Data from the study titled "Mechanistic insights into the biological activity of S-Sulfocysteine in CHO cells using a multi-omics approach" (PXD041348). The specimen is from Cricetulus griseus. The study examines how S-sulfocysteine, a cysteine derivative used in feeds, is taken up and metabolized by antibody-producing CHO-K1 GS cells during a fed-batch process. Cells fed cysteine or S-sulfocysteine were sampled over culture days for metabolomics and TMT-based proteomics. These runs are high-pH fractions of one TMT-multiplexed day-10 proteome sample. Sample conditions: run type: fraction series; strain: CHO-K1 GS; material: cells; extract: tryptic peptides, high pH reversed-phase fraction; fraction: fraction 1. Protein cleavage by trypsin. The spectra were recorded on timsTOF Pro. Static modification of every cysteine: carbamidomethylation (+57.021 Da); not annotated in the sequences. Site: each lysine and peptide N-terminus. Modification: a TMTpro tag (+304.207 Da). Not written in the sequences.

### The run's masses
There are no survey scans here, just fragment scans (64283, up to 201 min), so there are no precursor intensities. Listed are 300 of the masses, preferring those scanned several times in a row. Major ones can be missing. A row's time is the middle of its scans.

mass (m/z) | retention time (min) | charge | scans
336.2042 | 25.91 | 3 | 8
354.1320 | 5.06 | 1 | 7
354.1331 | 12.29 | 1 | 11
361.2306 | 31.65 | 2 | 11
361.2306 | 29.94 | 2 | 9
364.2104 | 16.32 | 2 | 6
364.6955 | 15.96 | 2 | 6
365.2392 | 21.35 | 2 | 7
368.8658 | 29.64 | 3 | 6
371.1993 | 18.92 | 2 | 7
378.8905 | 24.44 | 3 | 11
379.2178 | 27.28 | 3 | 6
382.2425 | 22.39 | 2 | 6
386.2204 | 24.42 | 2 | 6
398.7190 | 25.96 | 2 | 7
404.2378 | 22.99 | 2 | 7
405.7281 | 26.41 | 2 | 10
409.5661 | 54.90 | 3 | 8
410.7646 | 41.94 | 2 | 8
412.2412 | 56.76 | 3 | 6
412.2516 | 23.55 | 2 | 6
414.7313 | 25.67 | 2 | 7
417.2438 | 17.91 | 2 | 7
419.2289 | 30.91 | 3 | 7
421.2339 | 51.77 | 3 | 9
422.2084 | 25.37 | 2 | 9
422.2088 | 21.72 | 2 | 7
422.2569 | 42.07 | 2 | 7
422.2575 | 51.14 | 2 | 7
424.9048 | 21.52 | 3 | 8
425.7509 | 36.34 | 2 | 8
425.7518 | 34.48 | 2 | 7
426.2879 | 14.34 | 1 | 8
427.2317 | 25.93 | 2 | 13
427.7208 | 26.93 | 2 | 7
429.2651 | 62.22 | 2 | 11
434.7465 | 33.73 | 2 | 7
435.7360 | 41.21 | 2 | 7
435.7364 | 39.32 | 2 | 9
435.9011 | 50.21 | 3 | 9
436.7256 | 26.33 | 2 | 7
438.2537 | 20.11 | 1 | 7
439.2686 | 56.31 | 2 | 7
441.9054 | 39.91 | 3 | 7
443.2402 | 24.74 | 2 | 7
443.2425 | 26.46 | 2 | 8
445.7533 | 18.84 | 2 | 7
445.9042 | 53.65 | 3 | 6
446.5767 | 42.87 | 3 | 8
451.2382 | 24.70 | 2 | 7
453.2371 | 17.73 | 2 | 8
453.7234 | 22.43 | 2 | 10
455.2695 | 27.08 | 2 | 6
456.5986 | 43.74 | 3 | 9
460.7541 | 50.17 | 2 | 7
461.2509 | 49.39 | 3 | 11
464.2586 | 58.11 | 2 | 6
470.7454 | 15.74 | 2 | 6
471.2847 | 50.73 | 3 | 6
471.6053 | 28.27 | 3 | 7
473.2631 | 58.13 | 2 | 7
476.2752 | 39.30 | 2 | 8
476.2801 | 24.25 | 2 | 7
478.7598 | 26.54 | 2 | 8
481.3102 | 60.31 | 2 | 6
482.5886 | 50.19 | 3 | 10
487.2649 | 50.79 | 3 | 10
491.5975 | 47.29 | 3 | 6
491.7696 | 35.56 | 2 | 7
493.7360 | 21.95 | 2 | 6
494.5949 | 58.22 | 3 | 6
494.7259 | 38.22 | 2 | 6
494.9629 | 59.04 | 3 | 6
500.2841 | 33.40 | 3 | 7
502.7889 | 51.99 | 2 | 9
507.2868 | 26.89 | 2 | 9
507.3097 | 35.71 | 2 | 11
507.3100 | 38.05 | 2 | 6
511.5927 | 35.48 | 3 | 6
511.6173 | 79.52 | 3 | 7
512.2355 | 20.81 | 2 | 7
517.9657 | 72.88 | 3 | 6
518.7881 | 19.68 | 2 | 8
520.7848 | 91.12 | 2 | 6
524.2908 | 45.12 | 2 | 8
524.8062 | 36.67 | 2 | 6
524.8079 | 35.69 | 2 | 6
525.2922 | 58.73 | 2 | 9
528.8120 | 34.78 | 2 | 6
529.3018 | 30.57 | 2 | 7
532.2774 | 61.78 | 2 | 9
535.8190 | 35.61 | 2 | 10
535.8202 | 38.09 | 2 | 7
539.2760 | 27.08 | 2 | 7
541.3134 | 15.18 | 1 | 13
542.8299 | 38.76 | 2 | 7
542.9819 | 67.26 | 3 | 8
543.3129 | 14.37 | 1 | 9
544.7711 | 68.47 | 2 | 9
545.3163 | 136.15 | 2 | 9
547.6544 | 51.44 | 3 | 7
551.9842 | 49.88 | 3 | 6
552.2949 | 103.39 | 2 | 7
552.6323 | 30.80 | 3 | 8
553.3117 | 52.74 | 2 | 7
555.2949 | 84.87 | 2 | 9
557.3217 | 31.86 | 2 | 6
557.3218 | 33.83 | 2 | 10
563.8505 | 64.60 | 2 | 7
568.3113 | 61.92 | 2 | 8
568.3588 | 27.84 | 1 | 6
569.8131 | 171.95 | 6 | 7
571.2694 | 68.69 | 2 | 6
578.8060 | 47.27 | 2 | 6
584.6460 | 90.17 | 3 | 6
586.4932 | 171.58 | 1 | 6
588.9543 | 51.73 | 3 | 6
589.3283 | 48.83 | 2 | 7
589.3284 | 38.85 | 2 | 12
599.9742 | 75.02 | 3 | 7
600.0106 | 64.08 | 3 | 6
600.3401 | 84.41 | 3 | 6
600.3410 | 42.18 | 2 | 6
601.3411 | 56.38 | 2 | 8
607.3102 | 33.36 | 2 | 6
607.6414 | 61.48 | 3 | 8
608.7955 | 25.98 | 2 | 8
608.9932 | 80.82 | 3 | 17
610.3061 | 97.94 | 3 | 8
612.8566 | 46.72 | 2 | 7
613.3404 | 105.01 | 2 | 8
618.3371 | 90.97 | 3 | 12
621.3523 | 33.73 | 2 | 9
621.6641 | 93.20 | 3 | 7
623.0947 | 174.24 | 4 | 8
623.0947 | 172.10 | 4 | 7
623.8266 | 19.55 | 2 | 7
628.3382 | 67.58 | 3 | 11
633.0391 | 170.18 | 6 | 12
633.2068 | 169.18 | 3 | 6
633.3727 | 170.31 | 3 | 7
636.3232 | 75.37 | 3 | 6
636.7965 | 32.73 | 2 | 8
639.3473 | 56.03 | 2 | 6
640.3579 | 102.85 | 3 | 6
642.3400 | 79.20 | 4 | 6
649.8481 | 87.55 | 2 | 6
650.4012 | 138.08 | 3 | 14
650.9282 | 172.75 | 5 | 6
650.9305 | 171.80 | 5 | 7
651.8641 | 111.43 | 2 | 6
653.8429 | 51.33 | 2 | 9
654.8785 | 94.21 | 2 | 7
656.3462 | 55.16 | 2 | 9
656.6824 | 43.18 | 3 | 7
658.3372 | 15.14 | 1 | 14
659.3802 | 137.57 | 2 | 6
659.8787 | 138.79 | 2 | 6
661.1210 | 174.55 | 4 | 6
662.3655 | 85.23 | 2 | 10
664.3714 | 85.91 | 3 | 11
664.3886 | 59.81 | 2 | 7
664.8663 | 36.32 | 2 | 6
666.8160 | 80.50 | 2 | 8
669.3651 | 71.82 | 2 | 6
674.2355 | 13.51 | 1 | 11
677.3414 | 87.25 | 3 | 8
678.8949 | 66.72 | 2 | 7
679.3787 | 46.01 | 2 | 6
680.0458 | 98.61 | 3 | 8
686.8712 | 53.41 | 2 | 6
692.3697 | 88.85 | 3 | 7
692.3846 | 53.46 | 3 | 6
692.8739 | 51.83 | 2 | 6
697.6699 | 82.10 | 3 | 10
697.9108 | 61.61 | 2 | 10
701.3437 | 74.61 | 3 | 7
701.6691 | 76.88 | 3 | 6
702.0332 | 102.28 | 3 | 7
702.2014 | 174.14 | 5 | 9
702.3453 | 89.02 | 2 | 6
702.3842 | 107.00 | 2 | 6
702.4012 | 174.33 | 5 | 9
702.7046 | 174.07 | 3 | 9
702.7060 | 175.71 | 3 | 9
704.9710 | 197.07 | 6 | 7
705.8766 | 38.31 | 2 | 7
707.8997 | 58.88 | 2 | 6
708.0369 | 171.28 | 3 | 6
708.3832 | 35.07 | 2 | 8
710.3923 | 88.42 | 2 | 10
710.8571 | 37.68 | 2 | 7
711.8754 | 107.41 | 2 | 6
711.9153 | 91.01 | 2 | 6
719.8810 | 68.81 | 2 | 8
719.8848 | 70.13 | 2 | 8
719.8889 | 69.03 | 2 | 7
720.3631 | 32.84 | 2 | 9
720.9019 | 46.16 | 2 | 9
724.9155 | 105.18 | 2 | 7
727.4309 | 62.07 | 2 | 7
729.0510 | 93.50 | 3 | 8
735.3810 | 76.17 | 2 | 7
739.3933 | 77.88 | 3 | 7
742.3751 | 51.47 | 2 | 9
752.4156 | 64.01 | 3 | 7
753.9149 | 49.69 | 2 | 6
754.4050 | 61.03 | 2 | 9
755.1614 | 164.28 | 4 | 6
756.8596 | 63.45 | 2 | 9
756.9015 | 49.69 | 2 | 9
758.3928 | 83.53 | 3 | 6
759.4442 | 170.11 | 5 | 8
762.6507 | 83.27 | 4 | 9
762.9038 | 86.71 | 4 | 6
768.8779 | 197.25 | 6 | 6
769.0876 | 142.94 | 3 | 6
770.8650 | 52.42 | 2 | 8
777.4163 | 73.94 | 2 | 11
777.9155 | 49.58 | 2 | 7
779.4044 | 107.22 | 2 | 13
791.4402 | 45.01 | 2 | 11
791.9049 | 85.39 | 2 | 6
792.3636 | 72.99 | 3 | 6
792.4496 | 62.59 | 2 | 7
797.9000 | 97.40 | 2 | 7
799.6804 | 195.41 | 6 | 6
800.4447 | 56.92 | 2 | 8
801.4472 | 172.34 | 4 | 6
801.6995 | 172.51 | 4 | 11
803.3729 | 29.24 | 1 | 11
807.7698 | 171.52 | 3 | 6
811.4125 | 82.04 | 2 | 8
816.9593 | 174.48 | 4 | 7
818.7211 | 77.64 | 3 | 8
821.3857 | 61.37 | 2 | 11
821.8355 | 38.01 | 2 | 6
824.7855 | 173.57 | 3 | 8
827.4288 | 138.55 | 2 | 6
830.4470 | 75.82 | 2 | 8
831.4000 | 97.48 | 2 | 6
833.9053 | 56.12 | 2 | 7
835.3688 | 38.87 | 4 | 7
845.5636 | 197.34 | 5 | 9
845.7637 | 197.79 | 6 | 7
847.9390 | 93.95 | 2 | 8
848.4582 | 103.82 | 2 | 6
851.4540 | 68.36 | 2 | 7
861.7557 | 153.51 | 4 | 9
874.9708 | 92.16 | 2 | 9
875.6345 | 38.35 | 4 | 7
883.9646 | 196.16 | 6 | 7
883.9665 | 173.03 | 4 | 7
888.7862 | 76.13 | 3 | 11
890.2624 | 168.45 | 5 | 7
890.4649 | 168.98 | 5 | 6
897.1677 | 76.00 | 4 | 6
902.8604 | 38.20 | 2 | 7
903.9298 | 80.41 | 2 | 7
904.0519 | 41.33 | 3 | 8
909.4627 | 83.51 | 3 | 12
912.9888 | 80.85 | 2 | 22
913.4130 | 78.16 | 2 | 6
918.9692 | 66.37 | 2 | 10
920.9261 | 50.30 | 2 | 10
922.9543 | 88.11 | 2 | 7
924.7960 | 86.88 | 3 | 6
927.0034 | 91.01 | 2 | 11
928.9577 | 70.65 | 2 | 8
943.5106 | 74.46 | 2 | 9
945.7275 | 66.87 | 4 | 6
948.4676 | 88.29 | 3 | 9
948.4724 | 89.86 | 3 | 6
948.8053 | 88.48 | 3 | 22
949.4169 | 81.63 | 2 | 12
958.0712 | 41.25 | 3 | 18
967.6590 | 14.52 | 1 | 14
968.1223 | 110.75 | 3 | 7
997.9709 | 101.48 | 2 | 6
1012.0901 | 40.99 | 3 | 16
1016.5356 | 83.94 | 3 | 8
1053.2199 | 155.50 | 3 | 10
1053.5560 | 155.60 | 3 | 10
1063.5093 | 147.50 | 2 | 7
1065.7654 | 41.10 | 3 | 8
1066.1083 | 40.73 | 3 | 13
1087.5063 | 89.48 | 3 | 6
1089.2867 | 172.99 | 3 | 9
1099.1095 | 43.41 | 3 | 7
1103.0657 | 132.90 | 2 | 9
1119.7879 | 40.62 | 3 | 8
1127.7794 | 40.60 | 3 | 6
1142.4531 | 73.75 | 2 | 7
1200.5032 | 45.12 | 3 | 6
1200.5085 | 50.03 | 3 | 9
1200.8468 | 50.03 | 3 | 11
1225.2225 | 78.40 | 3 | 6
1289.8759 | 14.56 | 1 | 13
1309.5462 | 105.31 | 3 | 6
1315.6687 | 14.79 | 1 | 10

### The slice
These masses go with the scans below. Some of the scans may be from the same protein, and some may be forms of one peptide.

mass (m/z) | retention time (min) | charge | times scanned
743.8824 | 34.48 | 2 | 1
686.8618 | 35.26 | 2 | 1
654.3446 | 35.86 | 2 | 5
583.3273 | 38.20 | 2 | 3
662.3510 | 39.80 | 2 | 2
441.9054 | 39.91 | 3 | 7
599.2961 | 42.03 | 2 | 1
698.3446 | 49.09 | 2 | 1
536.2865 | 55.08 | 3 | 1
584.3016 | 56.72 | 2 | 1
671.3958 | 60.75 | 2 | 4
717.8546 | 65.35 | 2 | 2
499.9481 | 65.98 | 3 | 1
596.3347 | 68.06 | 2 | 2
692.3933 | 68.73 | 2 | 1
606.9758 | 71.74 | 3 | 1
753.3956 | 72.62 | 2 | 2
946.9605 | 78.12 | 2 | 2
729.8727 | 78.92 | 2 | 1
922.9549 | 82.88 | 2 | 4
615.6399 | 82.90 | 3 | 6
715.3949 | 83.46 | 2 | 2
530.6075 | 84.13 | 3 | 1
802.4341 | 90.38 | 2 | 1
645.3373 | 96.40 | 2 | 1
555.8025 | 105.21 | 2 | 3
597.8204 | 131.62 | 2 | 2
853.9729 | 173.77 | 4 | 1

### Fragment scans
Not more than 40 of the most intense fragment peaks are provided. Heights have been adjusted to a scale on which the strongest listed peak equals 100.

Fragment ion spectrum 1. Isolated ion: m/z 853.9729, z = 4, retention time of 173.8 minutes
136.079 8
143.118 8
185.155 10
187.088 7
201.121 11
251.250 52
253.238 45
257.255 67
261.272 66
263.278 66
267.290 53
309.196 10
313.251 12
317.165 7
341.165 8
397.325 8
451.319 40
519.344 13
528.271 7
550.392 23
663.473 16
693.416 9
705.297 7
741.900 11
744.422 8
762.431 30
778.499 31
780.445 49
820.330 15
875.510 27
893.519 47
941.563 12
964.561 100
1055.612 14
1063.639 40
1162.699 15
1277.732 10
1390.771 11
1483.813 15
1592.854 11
Matched peaks:
451.319,y1 +K
550.392,y2 +V
663.473,y3 +L
778.499,y4 +D
941.563,y5 +Y
1055.612,y6 +N
741.900,y10(2+)
519.344,b2 +TI
693.416,b4 +SS
780.445,b5 +S
893.519,b6 +L
964.561,b7 +A
1063.639,b8 +V
1162.699,b9 +V
1277.732,b10 +D
1592.854,y11-H2O
762.431,b5-H2O
875.510,b6-H2O
Candidates, best first: {"TISSSLAVVDLIDAIQPGCINYDLVK": 0.99}

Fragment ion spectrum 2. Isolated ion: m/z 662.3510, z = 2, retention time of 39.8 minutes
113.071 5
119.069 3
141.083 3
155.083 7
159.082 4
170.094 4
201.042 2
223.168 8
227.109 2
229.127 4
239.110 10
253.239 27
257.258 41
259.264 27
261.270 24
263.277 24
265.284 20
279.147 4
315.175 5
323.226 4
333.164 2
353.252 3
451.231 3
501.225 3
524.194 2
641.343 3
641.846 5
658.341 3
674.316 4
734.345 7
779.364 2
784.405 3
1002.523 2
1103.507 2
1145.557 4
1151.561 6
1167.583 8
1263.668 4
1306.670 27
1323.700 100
Matched peaks:
451.231,y3 +EFR
734.345,y6 +PGE
1002.523,b6
1323.700,p
Candidates, best first: {"REPGEEFR": 0.90}

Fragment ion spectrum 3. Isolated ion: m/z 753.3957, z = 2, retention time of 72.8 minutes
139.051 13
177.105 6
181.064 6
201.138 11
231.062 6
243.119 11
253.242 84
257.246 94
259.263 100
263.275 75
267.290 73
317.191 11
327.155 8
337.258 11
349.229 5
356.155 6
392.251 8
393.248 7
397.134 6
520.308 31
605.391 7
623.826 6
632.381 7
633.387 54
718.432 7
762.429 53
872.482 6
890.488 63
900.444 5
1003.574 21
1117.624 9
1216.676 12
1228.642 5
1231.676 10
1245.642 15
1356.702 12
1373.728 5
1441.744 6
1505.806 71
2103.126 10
Matched peaks:
392.251,b1 +S
520.308,b2 +Q
633.387,b3 +I
762.429,b4 +E
890.488,b5 +Q
1003.574,b6 +L
1117.624,b7 +N
1373.728,b9 +QQ
872.482,b5-H2O
1228.642,b8-NH3
1356.702,b9-NH3
605.391,a3
Candidates, best first: {"SQIEQLNQQN": 0.99}

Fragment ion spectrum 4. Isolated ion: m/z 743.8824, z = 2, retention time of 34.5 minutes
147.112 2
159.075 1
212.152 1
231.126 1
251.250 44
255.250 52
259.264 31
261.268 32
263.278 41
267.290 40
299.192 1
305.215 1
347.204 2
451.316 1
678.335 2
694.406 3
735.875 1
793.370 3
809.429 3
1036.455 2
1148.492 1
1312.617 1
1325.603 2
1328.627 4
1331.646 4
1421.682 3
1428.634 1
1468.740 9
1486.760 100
Matched peaks:
451.316,y1 +K
694.406,y3 +QD
809.429,y4 +D
678.335,b4
793.370,b5 +D
1036.455,b7 +QD
1486.760,p
305.215,intact tag
Candidates, best first: {"NGSDDQDK": 0.90}

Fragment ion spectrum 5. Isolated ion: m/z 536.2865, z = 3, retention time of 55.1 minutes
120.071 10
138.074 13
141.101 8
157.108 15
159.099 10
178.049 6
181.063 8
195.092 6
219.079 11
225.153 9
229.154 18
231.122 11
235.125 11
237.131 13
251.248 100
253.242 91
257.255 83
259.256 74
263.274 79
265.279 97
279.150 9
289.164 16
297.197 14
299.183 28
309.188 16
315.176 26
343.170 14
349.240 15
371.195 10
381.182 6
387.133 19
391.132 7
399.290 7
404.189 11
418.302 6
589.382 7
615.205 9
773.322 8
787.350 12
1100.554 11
Matched peaks:
289.164,y2 +NR
404.189,y3 +D
418.302,b1 +L
157.108,y1-H2O
Candidates, best first: {"LNGTLREDDNR": 0.30}

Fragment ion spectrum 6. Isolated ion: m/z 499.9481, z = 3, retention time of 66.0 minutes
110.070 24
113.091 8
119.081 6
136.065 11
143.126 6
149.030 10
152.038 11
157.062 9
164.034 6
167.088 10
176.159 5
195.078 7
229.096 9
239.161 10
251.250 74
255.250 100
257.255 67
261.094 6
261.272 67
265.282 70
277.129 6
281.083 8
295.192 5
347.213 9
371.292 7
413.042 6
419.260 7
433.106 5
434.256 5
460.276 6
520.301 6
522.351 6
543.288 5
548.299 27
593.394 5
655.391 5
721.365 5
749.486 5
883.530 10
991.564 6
Matched peaks:
522.351,y2 +AK
593.394,y3 +A
419.260,b1 +N
548.299,b2 +E
520.301,a2
Candidates, best first: {"NEPEMAAK": 0.90}

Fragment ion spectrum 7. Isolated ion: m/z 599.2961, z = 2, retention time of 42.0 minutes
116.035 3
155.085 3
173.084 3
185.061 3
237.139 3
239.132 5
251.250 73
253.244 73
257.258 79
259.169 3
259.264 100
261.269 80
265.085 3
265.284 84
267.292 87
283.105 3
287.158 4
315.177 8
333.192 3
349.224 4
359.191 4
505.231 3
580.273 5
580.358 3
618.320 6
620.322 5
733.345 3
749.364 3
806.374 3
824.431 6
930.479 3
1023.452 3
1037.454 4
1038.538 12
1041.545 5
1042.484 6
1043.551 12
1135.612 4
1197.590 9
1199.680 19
Matched peaks:
333.192,y3 +ASR
505.231,y5 +GD
618.320,y6 +I
733.345,y7 +D
580.273,b2 +CD
315.177,y3-H2O
1197.590,p
Candidates, best first: {"CDIGDASR": 0.90}

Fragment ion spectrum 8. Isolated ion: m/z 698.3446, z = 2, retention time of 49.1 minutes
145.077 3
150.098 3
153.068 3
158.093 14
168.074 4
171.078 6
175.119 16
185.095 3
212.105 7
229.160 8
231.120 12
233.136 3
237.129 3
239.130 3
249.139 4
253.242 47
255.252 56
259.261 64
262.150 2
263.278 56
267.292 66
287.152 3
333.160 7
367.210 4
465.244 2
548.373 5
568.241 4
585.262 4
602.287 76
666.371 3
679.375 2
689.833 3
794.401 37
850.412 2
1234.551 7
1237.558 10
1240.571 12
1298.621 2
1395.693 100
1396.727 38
Matched peaks:
175.119,y1 +R
262.150,y2 +S
602.287,y5 +PNE
465.244,b1 +C
679.375,b3 +TI
794.401,b4 +D
158.093,y1-NH3
585.262,y5-NH3
689.833,p-NH3(2+)
Candidates, best first: {"CTIDPNESR": 0.99}

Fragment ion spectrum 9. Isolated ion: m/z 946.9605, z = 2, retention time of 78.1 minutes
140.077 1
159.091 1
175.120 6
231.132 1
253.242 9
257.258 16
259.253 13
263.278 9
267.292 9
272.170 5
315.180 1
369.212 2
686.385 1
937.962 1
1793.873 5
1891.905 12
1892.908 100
Matched peaks:
175.120,y1 +R
272.170,y2 +P
937.962,p-H2O(2+)
1892.908,p
Candidates, best first: {"SLNEDTQDELGDPR": 0.60}

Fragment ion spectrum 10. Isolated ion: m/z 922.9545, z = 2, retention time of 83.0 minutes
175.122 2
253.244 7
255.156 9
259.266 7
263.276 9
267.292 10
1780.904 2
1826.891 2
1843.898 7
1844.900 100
Matched peaks:
175.122,y1 +R
1844.900,p
Candidates, best first: {"QGYSPTTEFEEPR": 0.60}

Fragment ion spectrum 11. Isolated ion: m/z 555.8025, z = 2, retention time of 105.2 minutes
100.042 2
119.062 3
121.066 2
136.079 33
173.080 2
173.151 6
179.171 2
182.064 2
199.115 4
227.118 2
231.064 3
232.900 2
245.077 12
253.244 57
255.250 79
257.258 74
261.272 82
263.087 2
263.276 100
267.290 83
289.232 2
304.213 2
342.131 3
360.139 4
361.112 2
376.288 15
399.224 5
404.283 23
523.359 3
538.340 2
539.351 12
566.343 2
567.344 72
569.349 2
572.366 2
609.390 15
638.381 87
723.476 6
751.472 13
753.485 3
Matched peaks:
263.087,y2 +ED
360.139,y3 +P
404.283,b1 +V
567.344,b2 +Y
638.381,b3 +A
751.472,b4 +L
245.077,y2-H2O
342.131,y3-H2O
376.288,a1
539.351,a2
723.476,a4
Candidates, best first: {"VYALPED": 0.95}

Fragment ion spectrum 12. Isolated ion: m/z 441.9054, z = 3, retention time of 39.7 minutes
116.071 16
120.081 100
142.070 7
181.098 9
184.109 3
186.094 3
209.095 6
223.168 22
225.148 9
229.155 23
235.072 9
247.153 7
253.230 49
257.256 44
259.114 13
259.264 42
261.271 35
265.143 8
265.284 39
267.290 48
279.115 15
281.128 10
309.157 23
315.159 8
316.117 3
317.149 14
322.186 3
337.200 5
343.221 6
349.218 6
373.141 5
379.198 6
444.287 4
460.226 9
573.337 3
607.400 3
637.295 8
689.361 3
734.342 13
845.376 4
Matched peaks:
322.186,y2 +FR
637.295,y5 +GEE
734.342,y6 +P
845.376,y7-H2O
573.337,b2-NH3
120.081,immonium F
Candidates, best first: {"REPGEEFR": 0.90}

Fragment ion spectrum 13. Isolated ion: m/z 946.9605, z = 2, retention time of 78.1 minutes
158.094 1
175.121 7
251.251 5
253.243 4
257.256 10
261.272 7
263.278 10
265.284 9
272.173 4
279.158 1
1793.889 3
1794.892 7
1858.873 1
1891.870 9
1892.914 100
Matched peaks:
175.121,y1 +R
272.173,y2 +P
158.094,y1-NH3
1892.914,p
Candidates, best first: {"SLNEDTQDELGDPR": 0.60}

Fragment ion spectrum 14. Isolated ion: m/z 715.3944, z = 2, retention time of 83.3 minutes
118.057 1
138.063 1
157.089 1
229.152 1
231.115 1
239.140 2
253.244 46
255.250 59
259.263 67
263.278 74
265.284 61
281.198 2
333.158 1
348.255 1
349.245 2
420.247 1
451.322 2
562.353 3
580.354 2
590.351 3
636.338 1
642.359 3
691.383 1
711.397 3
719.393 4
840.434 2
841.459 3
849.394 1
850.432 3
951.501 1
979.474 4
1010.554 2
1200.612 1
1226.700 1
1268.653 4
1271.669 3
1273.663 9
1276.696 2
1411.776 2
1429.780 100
Matched peaks:
451.322,y1 +K
580.354,y2 +E
711.397,y3 +M
840.434,y4 +E
1010.554,y6 +GL
420.247,b1 +D
590.351,b3 +GL
719.393,b4 +E
850.432,b5 +M
979.474,b6 +E
562.353,a3
1429.780,p
Candidates, best first: {"DGLEMEK": 0.90}

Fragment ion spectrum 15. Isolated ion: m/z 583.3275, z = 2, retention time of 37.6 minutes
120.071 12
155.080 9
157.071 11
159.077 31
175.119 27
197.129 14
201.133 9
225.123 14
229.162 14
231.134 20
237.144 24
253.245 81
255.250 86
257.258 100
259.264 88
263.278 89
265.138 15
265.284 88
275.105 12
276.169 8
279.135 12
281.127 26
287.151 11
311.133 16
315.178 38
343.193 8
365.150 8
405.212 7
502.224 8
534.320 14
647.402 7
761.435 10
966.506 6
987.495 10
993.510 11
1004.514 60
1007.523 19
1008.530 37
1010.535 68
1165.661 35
Matched peaks:
175.119,y1 +R
276.169,y2 +T
405.212,y3 +E
534.320,b2 +TQ
647.402,b3 +L
761.435,b4 +N
502.224,y4-NH3
Candidates, best first: {"TQLNETR": 0.90}

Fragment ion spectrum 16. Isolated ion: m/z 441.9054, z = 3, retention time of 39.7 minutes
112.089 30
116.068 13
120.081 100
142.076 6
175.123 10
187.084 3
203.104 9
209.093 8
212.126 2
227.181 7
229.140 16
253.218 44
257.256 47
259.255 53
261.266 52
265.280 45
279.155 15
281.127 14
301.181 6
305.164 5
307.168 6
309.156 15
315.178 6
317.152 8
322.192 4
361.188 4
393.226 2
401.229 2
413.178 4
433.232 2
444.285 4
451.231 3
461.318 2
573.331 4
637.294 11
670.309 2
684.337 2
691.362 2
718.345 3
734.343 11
The same precursor as scan 12 and at about the same time. Shared peaks include that scan's y2, y5 and y6.
Matched peaks:
322.192,y2 +FR
451.231,y3 +E
637.294,y5 +GE
734.343,y6 +P
461.318,b1 +R
305.164,y2-NH3
573.331,b2-NH3
120.081,immonium F
Candidates, best first: {"REPGEEFR": 0.99}

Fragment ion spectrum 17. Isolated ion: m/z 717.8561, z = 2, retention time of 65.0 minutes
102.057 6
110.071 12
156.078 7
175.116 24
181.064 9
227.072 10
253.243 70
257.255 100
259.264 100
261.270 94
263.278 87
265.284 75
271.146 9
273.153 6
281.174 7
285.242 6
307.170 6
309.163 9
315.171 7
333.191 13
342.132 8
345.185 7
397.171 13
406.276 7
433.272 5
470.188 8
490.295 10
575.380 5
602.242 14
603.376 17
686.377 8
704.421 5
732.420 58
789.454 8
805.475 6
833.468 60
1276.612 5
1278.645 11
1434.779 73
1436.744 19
Matched peaks:
602.242,y5
433.272,b1 +Q
490.295,b2 +G
603.376,b3 +I
732.420,b4 +E
833.468,b5 +T
575.380,a3
704.421,a4
805.475,a5
Candidates, best first: {"QGIETPEDQN": 0.98}

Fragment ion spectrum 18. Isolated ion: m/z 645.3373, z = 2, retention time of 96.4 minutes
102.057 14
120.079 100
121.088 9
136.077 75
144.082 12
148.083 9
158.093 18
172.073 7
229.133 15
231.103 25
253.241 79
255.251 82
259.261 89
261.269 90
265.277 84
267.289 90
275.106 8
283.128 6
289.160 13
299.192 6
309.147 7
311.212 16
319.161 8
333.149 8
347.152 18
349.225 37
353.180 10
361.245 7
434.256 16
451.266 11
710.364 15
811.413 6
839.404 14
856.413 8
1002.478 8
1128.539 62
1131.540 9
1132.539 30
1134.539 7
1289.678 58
Matched peaks:
451.266,y3 +YIR
856.413,y6 +FEE
434.256,b1 +E
710.364,b3 +FE
839.404,b4 +E
1002.478,b5 +Y
158.093,y1-NH3
811.413,a4
120.079,immonium F
136.077,immonium Y
Candidates, best first: {"EFEEYIR": 0.95}

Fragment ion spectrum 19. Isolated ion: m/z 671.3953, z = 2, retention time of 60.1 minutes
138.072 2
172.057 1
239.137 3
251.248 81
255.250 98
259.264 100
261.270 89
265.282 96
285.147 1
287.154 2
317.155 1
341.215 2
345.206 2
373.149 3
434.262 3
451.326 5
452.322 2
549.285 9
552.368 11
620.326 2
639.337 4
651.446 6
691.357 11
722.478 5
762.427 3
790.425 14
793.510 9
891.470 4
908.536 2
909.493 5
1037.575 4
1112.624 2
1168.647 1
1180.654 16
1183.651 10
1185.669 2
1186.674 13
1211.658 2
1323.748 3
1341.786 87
Matched peaks:
451.326,y1 +K
552.368,y2 +T
651.446,y3 +V
722.478,y4 +A
793.510,y5 +A
908.536,y6 +D
434.262,b1 +E
549.285,b2 +D
620.326,b3 +A
691.357,b4 +A
790.425,b5 +V
891.470,b6 +T
1341.786,p
Candidates, best first: {"EDAAVTK": 0.90}

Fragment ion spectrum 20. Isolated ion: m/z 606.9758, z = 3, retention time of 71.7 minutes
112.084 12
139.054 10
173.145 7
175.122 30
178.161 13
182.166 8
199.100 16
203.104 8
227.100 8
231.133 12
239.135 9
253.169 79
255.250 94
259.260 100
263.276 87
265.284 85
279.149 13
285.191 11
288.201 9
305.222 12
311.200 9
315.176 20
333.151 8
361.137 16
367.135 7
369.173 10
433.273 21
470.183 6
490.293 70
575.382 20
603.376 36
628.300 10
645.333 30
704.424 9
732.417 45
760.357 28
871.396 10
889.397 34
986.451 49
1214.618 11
Against scan 17, this peptide measures about 384.21 Da heavier. Recurring here: that scan's b1, b2, b3 and b4. Shifted by that mass: that scan's y5 to 986.451 (y8 here).
Matched peaks:
175.122,y1 +R
288.201,y2 +L
645.333,y5 +QND
760.357,y6 +D
889.397,y7 +E
986.451,y8 +P
433.273,b1 +Q
490.293,b2 +G
603.376,b3 +I
732.417,b4 +E
628.300,y5-NH3
871.396,y7-H2O
575.382,a3
704.424,a4
470.183,int PEDQ
Candidates, best first: {"QGIETPEDQNDLR": 0.99}

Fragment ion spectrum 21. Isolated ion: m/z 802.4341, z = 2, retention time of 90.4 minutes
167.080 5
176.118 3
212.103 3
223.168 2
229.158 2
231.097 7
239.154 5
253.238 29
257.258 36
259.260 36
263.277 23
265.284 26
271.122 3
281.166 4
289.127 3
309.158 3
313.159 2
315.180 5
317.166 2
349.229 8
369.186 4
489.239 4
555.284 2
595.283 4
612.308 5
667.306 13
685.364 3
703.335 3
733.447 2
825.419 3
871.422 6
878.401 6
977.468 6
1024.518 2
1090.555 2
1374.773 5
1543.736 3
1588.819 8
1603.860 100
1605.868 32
Matched peaks:
685.364,y6
871.422,y8 +GE
733.447,b4
1603.860,p
Candidates, best first: {"VLTDGELAPNDR": 0.60}
Probably mixed in: CSDPNVICEAQNVGPGEPR, charge 3, m/z 801.71; its peaks: y6 612.308, b3 667.306, y8 825.419, b5 878.401, b6 977.468, y10 1024.518, b7 1090.555

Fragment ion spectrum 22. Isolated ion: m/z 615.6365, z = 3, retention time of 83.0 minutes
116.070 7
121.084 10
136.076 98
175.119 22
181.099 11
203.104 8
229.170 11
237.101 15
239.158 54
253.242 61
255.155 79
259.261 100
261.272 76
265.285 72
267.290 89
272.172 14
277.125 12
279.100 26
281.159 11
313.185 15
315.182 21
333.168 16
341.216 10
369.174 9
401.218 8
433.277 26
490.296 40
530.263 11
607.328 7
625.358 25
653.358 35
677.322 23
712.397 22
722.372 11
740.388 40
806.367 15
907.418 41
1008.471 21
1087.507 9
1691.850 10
Matched peaks:
175.119,y1 +R
272.172,y2 +P
401.218,y3 +E
530.263,y4 +E
677.322,y5 +F
806.367,y6 +E
907.418,y7 +T
1008.471,y8 +T
433.277,b1 +Q
490.296,b2 +G
653.358,b3 +Y
740.388,b4 +S
1087.507,y9-H2O
722.372,b4-H2O
625.358,a3
712.397,a4
136.076,immonium Y
Candidates, best first: {"QGYSPTTEFEEPR": 0.99}

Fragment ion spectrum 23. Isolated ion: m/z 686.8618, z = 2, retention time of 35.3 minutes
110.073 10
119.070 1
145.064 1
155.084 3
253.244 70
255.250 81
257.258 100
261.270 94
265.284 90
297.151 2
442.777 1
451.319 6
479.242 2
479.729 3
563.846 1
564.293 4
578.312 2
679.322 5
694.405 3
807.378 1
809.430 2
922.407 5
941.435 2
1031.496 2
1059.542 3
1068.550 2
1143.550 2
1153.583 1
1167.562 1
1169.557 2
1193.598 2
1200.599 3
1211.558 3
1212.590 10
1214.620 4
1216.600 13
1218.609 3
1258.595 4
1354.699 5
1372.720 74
Relative to scan 4, this peptide measures about 114.04 Da lighter. The peaks in common include scan 4's y1, y3 and y4. Moved by the same mass: scan 4's b4 to 564.293 (b3 here), b5 to 679.322 (b4 here), b7 to 922.407 (b6 here).
Matched peaks:
451.319,y1 +K
694.405,y3 +QD
809.430,y4 +D
564.293,b3 +GSD
679.322,b4 +D
807.378,b5 +Q
922.407,b6 +D
1372.720,p
Candidates, best first: {"GSDDQDK": 0.50}

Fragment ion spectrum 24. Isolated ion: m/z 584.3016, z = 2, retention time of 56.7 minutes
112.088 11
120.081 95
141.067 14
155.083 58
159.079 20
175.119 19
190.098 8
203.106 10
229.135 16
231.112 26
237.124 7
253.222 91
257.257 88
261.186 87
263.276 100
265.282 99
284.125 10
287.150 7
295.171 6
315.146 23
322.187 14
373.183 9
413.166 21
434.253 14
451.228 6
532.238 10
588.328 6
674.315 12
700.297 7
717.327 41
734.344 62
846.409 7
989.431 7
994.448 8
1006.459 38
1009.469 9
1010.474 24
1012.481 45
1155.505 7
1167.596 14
Relative to scan 2, the neutral mass is about 156.10 Da lighter. The peaks in common include that scan's y3 and y6. Shifted by that mass: that scan's b6 to 846.409 (b5 here).
Matched peaks:
175.119,y1 +R
322.187,y2 +F
451.228,y3 +E
734.344,y6 +PGE
434.253,b1 +E
588.328,b3 +PG
846.409,b5 +EE
717.327,y6-NH3
1167.596,p
284.125,int PGE
413.166,int PGEE
112.088,immonium R-NH3
120.081,immonium F
Candidates, best first: {"EPGEEFR": 0.98}

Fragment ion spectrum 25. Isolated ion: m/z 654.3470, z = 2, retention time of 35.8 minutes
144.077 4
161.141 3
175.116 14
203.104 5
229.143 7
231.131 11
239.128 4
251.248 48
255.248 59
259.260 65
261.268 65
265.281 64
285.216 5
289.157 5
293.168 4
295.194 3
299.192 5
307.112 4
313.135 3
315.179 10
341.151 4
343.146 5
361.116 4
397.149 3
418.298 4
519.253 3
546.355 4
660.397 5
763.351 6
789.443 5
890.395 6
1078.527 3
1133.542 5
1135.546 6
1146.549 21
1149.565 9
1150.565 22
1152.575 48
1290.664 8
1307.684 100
Matched peaks:
175.116,y1 +R
519.253,y4 +QSE
890.395,y7 +QNE
418.298,b1 +L
546.355,b2 +Q
660.397,b3 +N
789.443,b4 +E
1307.684,p
Candidates, best first: {"LQNEQSER": 0.90}

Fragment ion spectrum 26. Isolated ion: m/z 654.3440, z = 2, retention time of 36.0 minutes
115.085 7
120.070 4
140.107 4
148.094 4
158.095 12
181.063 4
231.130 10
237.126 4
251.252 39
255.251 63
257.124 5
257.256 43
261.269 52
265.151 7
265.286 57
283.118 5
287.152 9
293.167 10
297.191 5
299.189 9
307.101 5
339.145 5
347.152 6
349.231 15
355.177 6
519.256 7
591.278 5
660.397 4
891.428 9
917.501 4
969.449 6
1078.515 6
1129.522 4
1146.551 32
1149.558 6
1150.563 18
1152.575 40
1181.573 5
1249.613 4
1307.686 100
Matched peaks:
519.256,y4
660.397,b3 +LQN
917.501,b5 +EQ
158.095,y1-NH3
1307.686,p
Candidates, best first: {"LQNEQSER": 0.90}

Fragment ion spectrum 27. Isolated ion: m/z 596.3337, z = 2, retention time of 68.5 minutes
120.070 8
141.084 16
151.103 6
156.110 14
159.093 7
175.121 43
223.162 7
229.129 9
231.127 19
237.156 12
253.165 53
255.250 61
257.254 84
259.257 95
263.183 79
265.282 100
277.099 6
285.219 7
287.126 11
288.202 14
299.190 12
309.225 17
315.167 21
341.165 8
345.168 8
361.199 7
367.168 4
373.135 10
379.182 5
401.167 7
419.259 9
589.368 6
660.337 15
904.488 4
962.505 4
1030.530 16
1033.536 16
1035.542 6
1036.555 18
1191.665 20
Matched peaks:
175.121,y1 +R
288.202,y2 +L
660.337,y6
419.259,b1 +N
589.368,b3 +IG
904.488,b6 +AED
Candidates, best first: {"NIGAEDLR": 0.80}

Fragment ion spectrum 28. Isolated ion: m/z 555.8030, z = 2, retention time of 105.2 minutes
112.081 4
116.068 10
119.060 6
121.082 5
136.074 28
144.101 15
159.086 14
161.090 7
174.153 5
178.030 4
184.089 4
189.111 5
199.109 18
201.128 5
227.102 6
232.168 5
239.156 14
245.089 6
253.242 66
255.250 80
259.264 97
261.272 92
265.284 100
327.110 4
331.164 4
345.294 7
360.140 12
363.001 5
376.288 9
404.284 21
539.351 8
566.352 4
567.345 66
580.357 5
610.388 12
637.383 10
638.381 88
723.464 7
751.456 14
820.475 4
The same precursor as scan 11 and at about the same time. Shared peaks include scan 11's b1, b2, b3 and y3.
Matched peaks:
360.140,y3 +PED
404.284,b1 +V
567.345,b2 +Y
638.381,b3 +A
376.288,a1
539.351,a2
610.388,a3
136.074,immonium Y
Candidates, best first: {"VYALPED": 0.80}

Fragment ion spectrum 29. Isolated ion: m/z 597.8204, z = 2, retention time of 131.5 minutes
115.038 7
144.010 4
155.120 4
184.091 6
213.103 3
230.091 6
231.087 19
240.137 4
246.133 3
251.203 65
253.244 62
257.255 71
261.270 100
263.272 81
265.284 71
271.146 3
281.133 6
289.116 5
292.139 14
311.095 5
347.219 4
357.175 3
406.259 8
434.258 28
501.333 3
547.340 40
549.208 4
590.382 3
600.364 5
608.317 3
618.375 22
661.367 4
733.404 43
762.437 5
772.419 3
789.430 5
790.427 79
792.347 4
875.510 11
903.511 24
Matched peaks:
434.258,b1 +E
547.340,b2 +I
618.375,b3 +A
733.404,b4 +D
790.427,b5 +G
903.511,b6 +L
600.364,b3-H2O
772.419,b5-H2O
406.259,a1
590.382,a3
875.510,a6
357.175,int IADG
Candidates, best first: {"EIADGLCL": 0.98}

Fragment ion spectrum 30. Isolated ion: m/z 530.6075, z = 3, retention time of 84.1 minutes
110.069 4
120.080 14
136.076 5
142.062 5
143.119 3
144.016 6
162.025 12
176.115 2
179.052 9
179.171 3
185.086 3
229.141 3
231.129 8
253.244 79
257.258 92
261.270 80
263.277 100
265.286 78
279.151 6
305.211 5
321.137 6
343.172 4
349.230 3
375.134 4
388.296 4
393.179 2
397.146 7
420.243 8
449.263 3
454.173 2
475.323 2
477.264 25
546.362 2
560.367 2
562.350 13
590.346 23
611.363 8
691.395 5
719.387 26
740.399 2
Relative to scan 14, the neutral mass is about 160.03 Da heavier. The peaks in common include scan 14's b1, b3 and b4.
Matched peaks:
179.052,y1 +C
740.399,y3 +EK
420.243,b1 +D
477.264,b2 +G
590.346,b3 +L
719.387,b4 +E
449.263,a2
562.350,a3
691.395,a4
Candidates, best first: {"DGLEMEKC": 0.99}

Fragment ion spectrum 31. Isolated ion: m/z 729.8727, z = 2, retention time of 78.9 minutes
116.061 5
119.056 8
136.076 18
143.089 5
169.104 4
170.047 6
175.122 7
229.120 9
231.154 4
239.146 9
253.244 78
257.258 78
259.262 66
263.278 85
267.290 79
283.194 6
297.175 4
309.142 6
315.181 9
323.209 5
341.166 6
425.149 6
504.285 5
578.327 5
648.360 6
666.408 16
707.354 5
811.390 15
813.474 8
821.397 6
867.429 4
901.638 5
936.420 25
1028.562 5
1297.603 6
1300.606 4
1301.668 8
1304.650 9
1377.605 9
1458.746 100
Matched peaks:
175.122,y1 +R
811.390,y7
648.360,b3 +LDD
1458.746,p
136.076,immonium Y
Candidates, best first: {"LDDSYSEAVR": 0.60}

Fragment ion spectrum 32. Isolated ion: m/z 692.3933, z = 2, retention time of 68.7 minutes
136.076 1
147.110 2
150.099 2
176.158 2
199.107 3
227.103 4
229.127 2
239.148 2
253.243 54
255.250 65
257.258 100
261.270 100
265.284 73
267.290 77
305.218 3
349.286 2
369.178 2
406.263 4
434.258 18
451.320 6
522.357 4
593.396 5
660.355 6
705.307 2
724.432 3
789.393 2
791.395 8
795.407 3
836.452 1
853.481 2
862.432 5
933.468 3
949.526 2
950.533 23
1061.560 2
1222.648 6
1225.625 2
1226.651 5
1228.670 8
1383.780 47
Compared with scan 6, the neutral mass is about 114.05 Da lighter. The peaks in common include that scan's y2 and y3. Moved by the same mass: that scan's b2 to 434.258 (b1 here).
Matched peaks:
451.320,y1 +K
522.357,y2 +A
593.396,y3 +A
724.432,y4 +M
853.481,y5 +E
950.533,y6 +P
434.258,b1 +E
660.355,b3 +PE
791.395,b4 +M
862.432,b5 +A
933.468,b6 +A
836.452,y5-NH3
406.263,a1
1383.780,p
Candidates, best first: {"EPEMAAK": 0.90}

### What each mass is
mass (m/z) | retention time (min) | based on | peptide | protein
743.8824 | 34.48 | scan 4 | NGSDDQDK | Ktn1
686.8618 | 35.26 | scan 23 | GSDDQDK (uncertain) | Ktn1, if the peptide is right
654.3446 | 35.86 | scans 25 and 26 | LQNEQSER | Ktn1
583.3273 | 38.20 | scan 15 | TQLNETR | Ktn1
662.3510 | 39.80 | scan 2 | REPGEEFR | Lrpap1
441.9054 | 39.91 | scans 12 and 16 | REPGEEFR | Lrpap1
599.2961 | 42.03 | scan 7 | CDIGDASR | Tut4
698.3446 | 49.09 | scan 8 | CTIDPNESR | Ola1
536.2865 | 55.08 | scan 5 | LNGTLREDDNR (only a guess) | Sf1, if the peptide is right
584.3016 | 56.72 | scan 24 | EPGEEFR | Lrpap1
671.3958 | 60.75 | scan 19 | EDAAVTK | Ktn1
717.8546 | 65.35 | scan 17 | QGIETPEDQN | Sf1
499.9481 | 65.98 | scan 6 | NEPEMAAK | Lrpap1
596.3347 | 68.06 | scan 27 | NIGAEDLR (uncertain) | PLS3, if the peptide is right
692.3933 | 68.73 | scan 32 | EPEMAAK | Lrpap1
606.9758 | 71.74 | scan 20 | QGIETPEDQNDLR | Sf1
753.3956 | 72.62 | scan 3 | SQIEQLNQQN | Ktn1
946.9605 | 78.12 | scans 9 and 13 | SLNEDTQDELGDPR (uncertain) | Lrpap1, if the peptide is right
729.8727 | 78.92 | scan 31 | LDDSYSEAVR (uncertain) | Ktn1, if the peptide is right
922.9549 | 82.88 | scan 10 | QGYSPTTEFEEPR (uncertain) | Lrpap1, if the peptide is right
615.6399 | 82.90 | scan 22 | QGYSPTTEFEEPR | Lrpap1
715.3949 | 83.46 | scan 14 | DGLEMEK | Tpt1
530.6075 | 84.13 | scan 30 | DGLEMEKC | Tpt1
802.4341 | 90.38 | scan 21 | VLTDGELAPNDR (uncertain) | Tut4, if the peptide is right
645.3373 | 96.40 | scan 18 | EFEEYIR | Tcerg1
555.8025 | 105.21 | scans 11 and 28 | VYALPED | PLS3
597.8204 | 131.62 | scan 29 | EIADGLCL | Tpt1
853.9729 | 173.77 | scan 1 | TISSSLAVVDLIDAIQPGCINYDLVK | PLS3

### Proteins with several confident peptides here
- Scans 1 and 11: 2 peptides of Plastin-3 (PLS3, O88818). These scans cover residues 548-573 and 600-606 of its 630 residues. Scans 27 and 28 may belong here too.
- Scans 2, 6, 12, 16, 22, 24 and 32: 5 peptides of Alpha-2-macroglobulin receptor-associated protein (Lrpap1, A0A8C2MNG9). These scans cover residues 43-58 and 247-259 of its 360 residues. Scans 9, 10 and 13 may belong here too.
- Scans 3, 4, 15, 19, 25 and 26: 5 peptides of Kinectin 1 (Ktn1, A0A8C2MDD5). These scans cover residues 172-179, 346-352, 975-984, 1259-1265 and 1268-1275 of its 1350 residues. Scans 23 and 31 may belong here too.
- Scans 14, 29 and 30: 3 peptides of Translationally-controlled tumor protein (Tpt1, A0A8C2MTK2). These scans cover residues 22-29 and 165-172 of its 176 residues.
- Scans 17 and 20: 2 peptides of Splicing factor 1 (Sf1, A0A8C2QCZ3). These scans cover residues 227-239 of its 652 residues. Scan 5 may belong here too.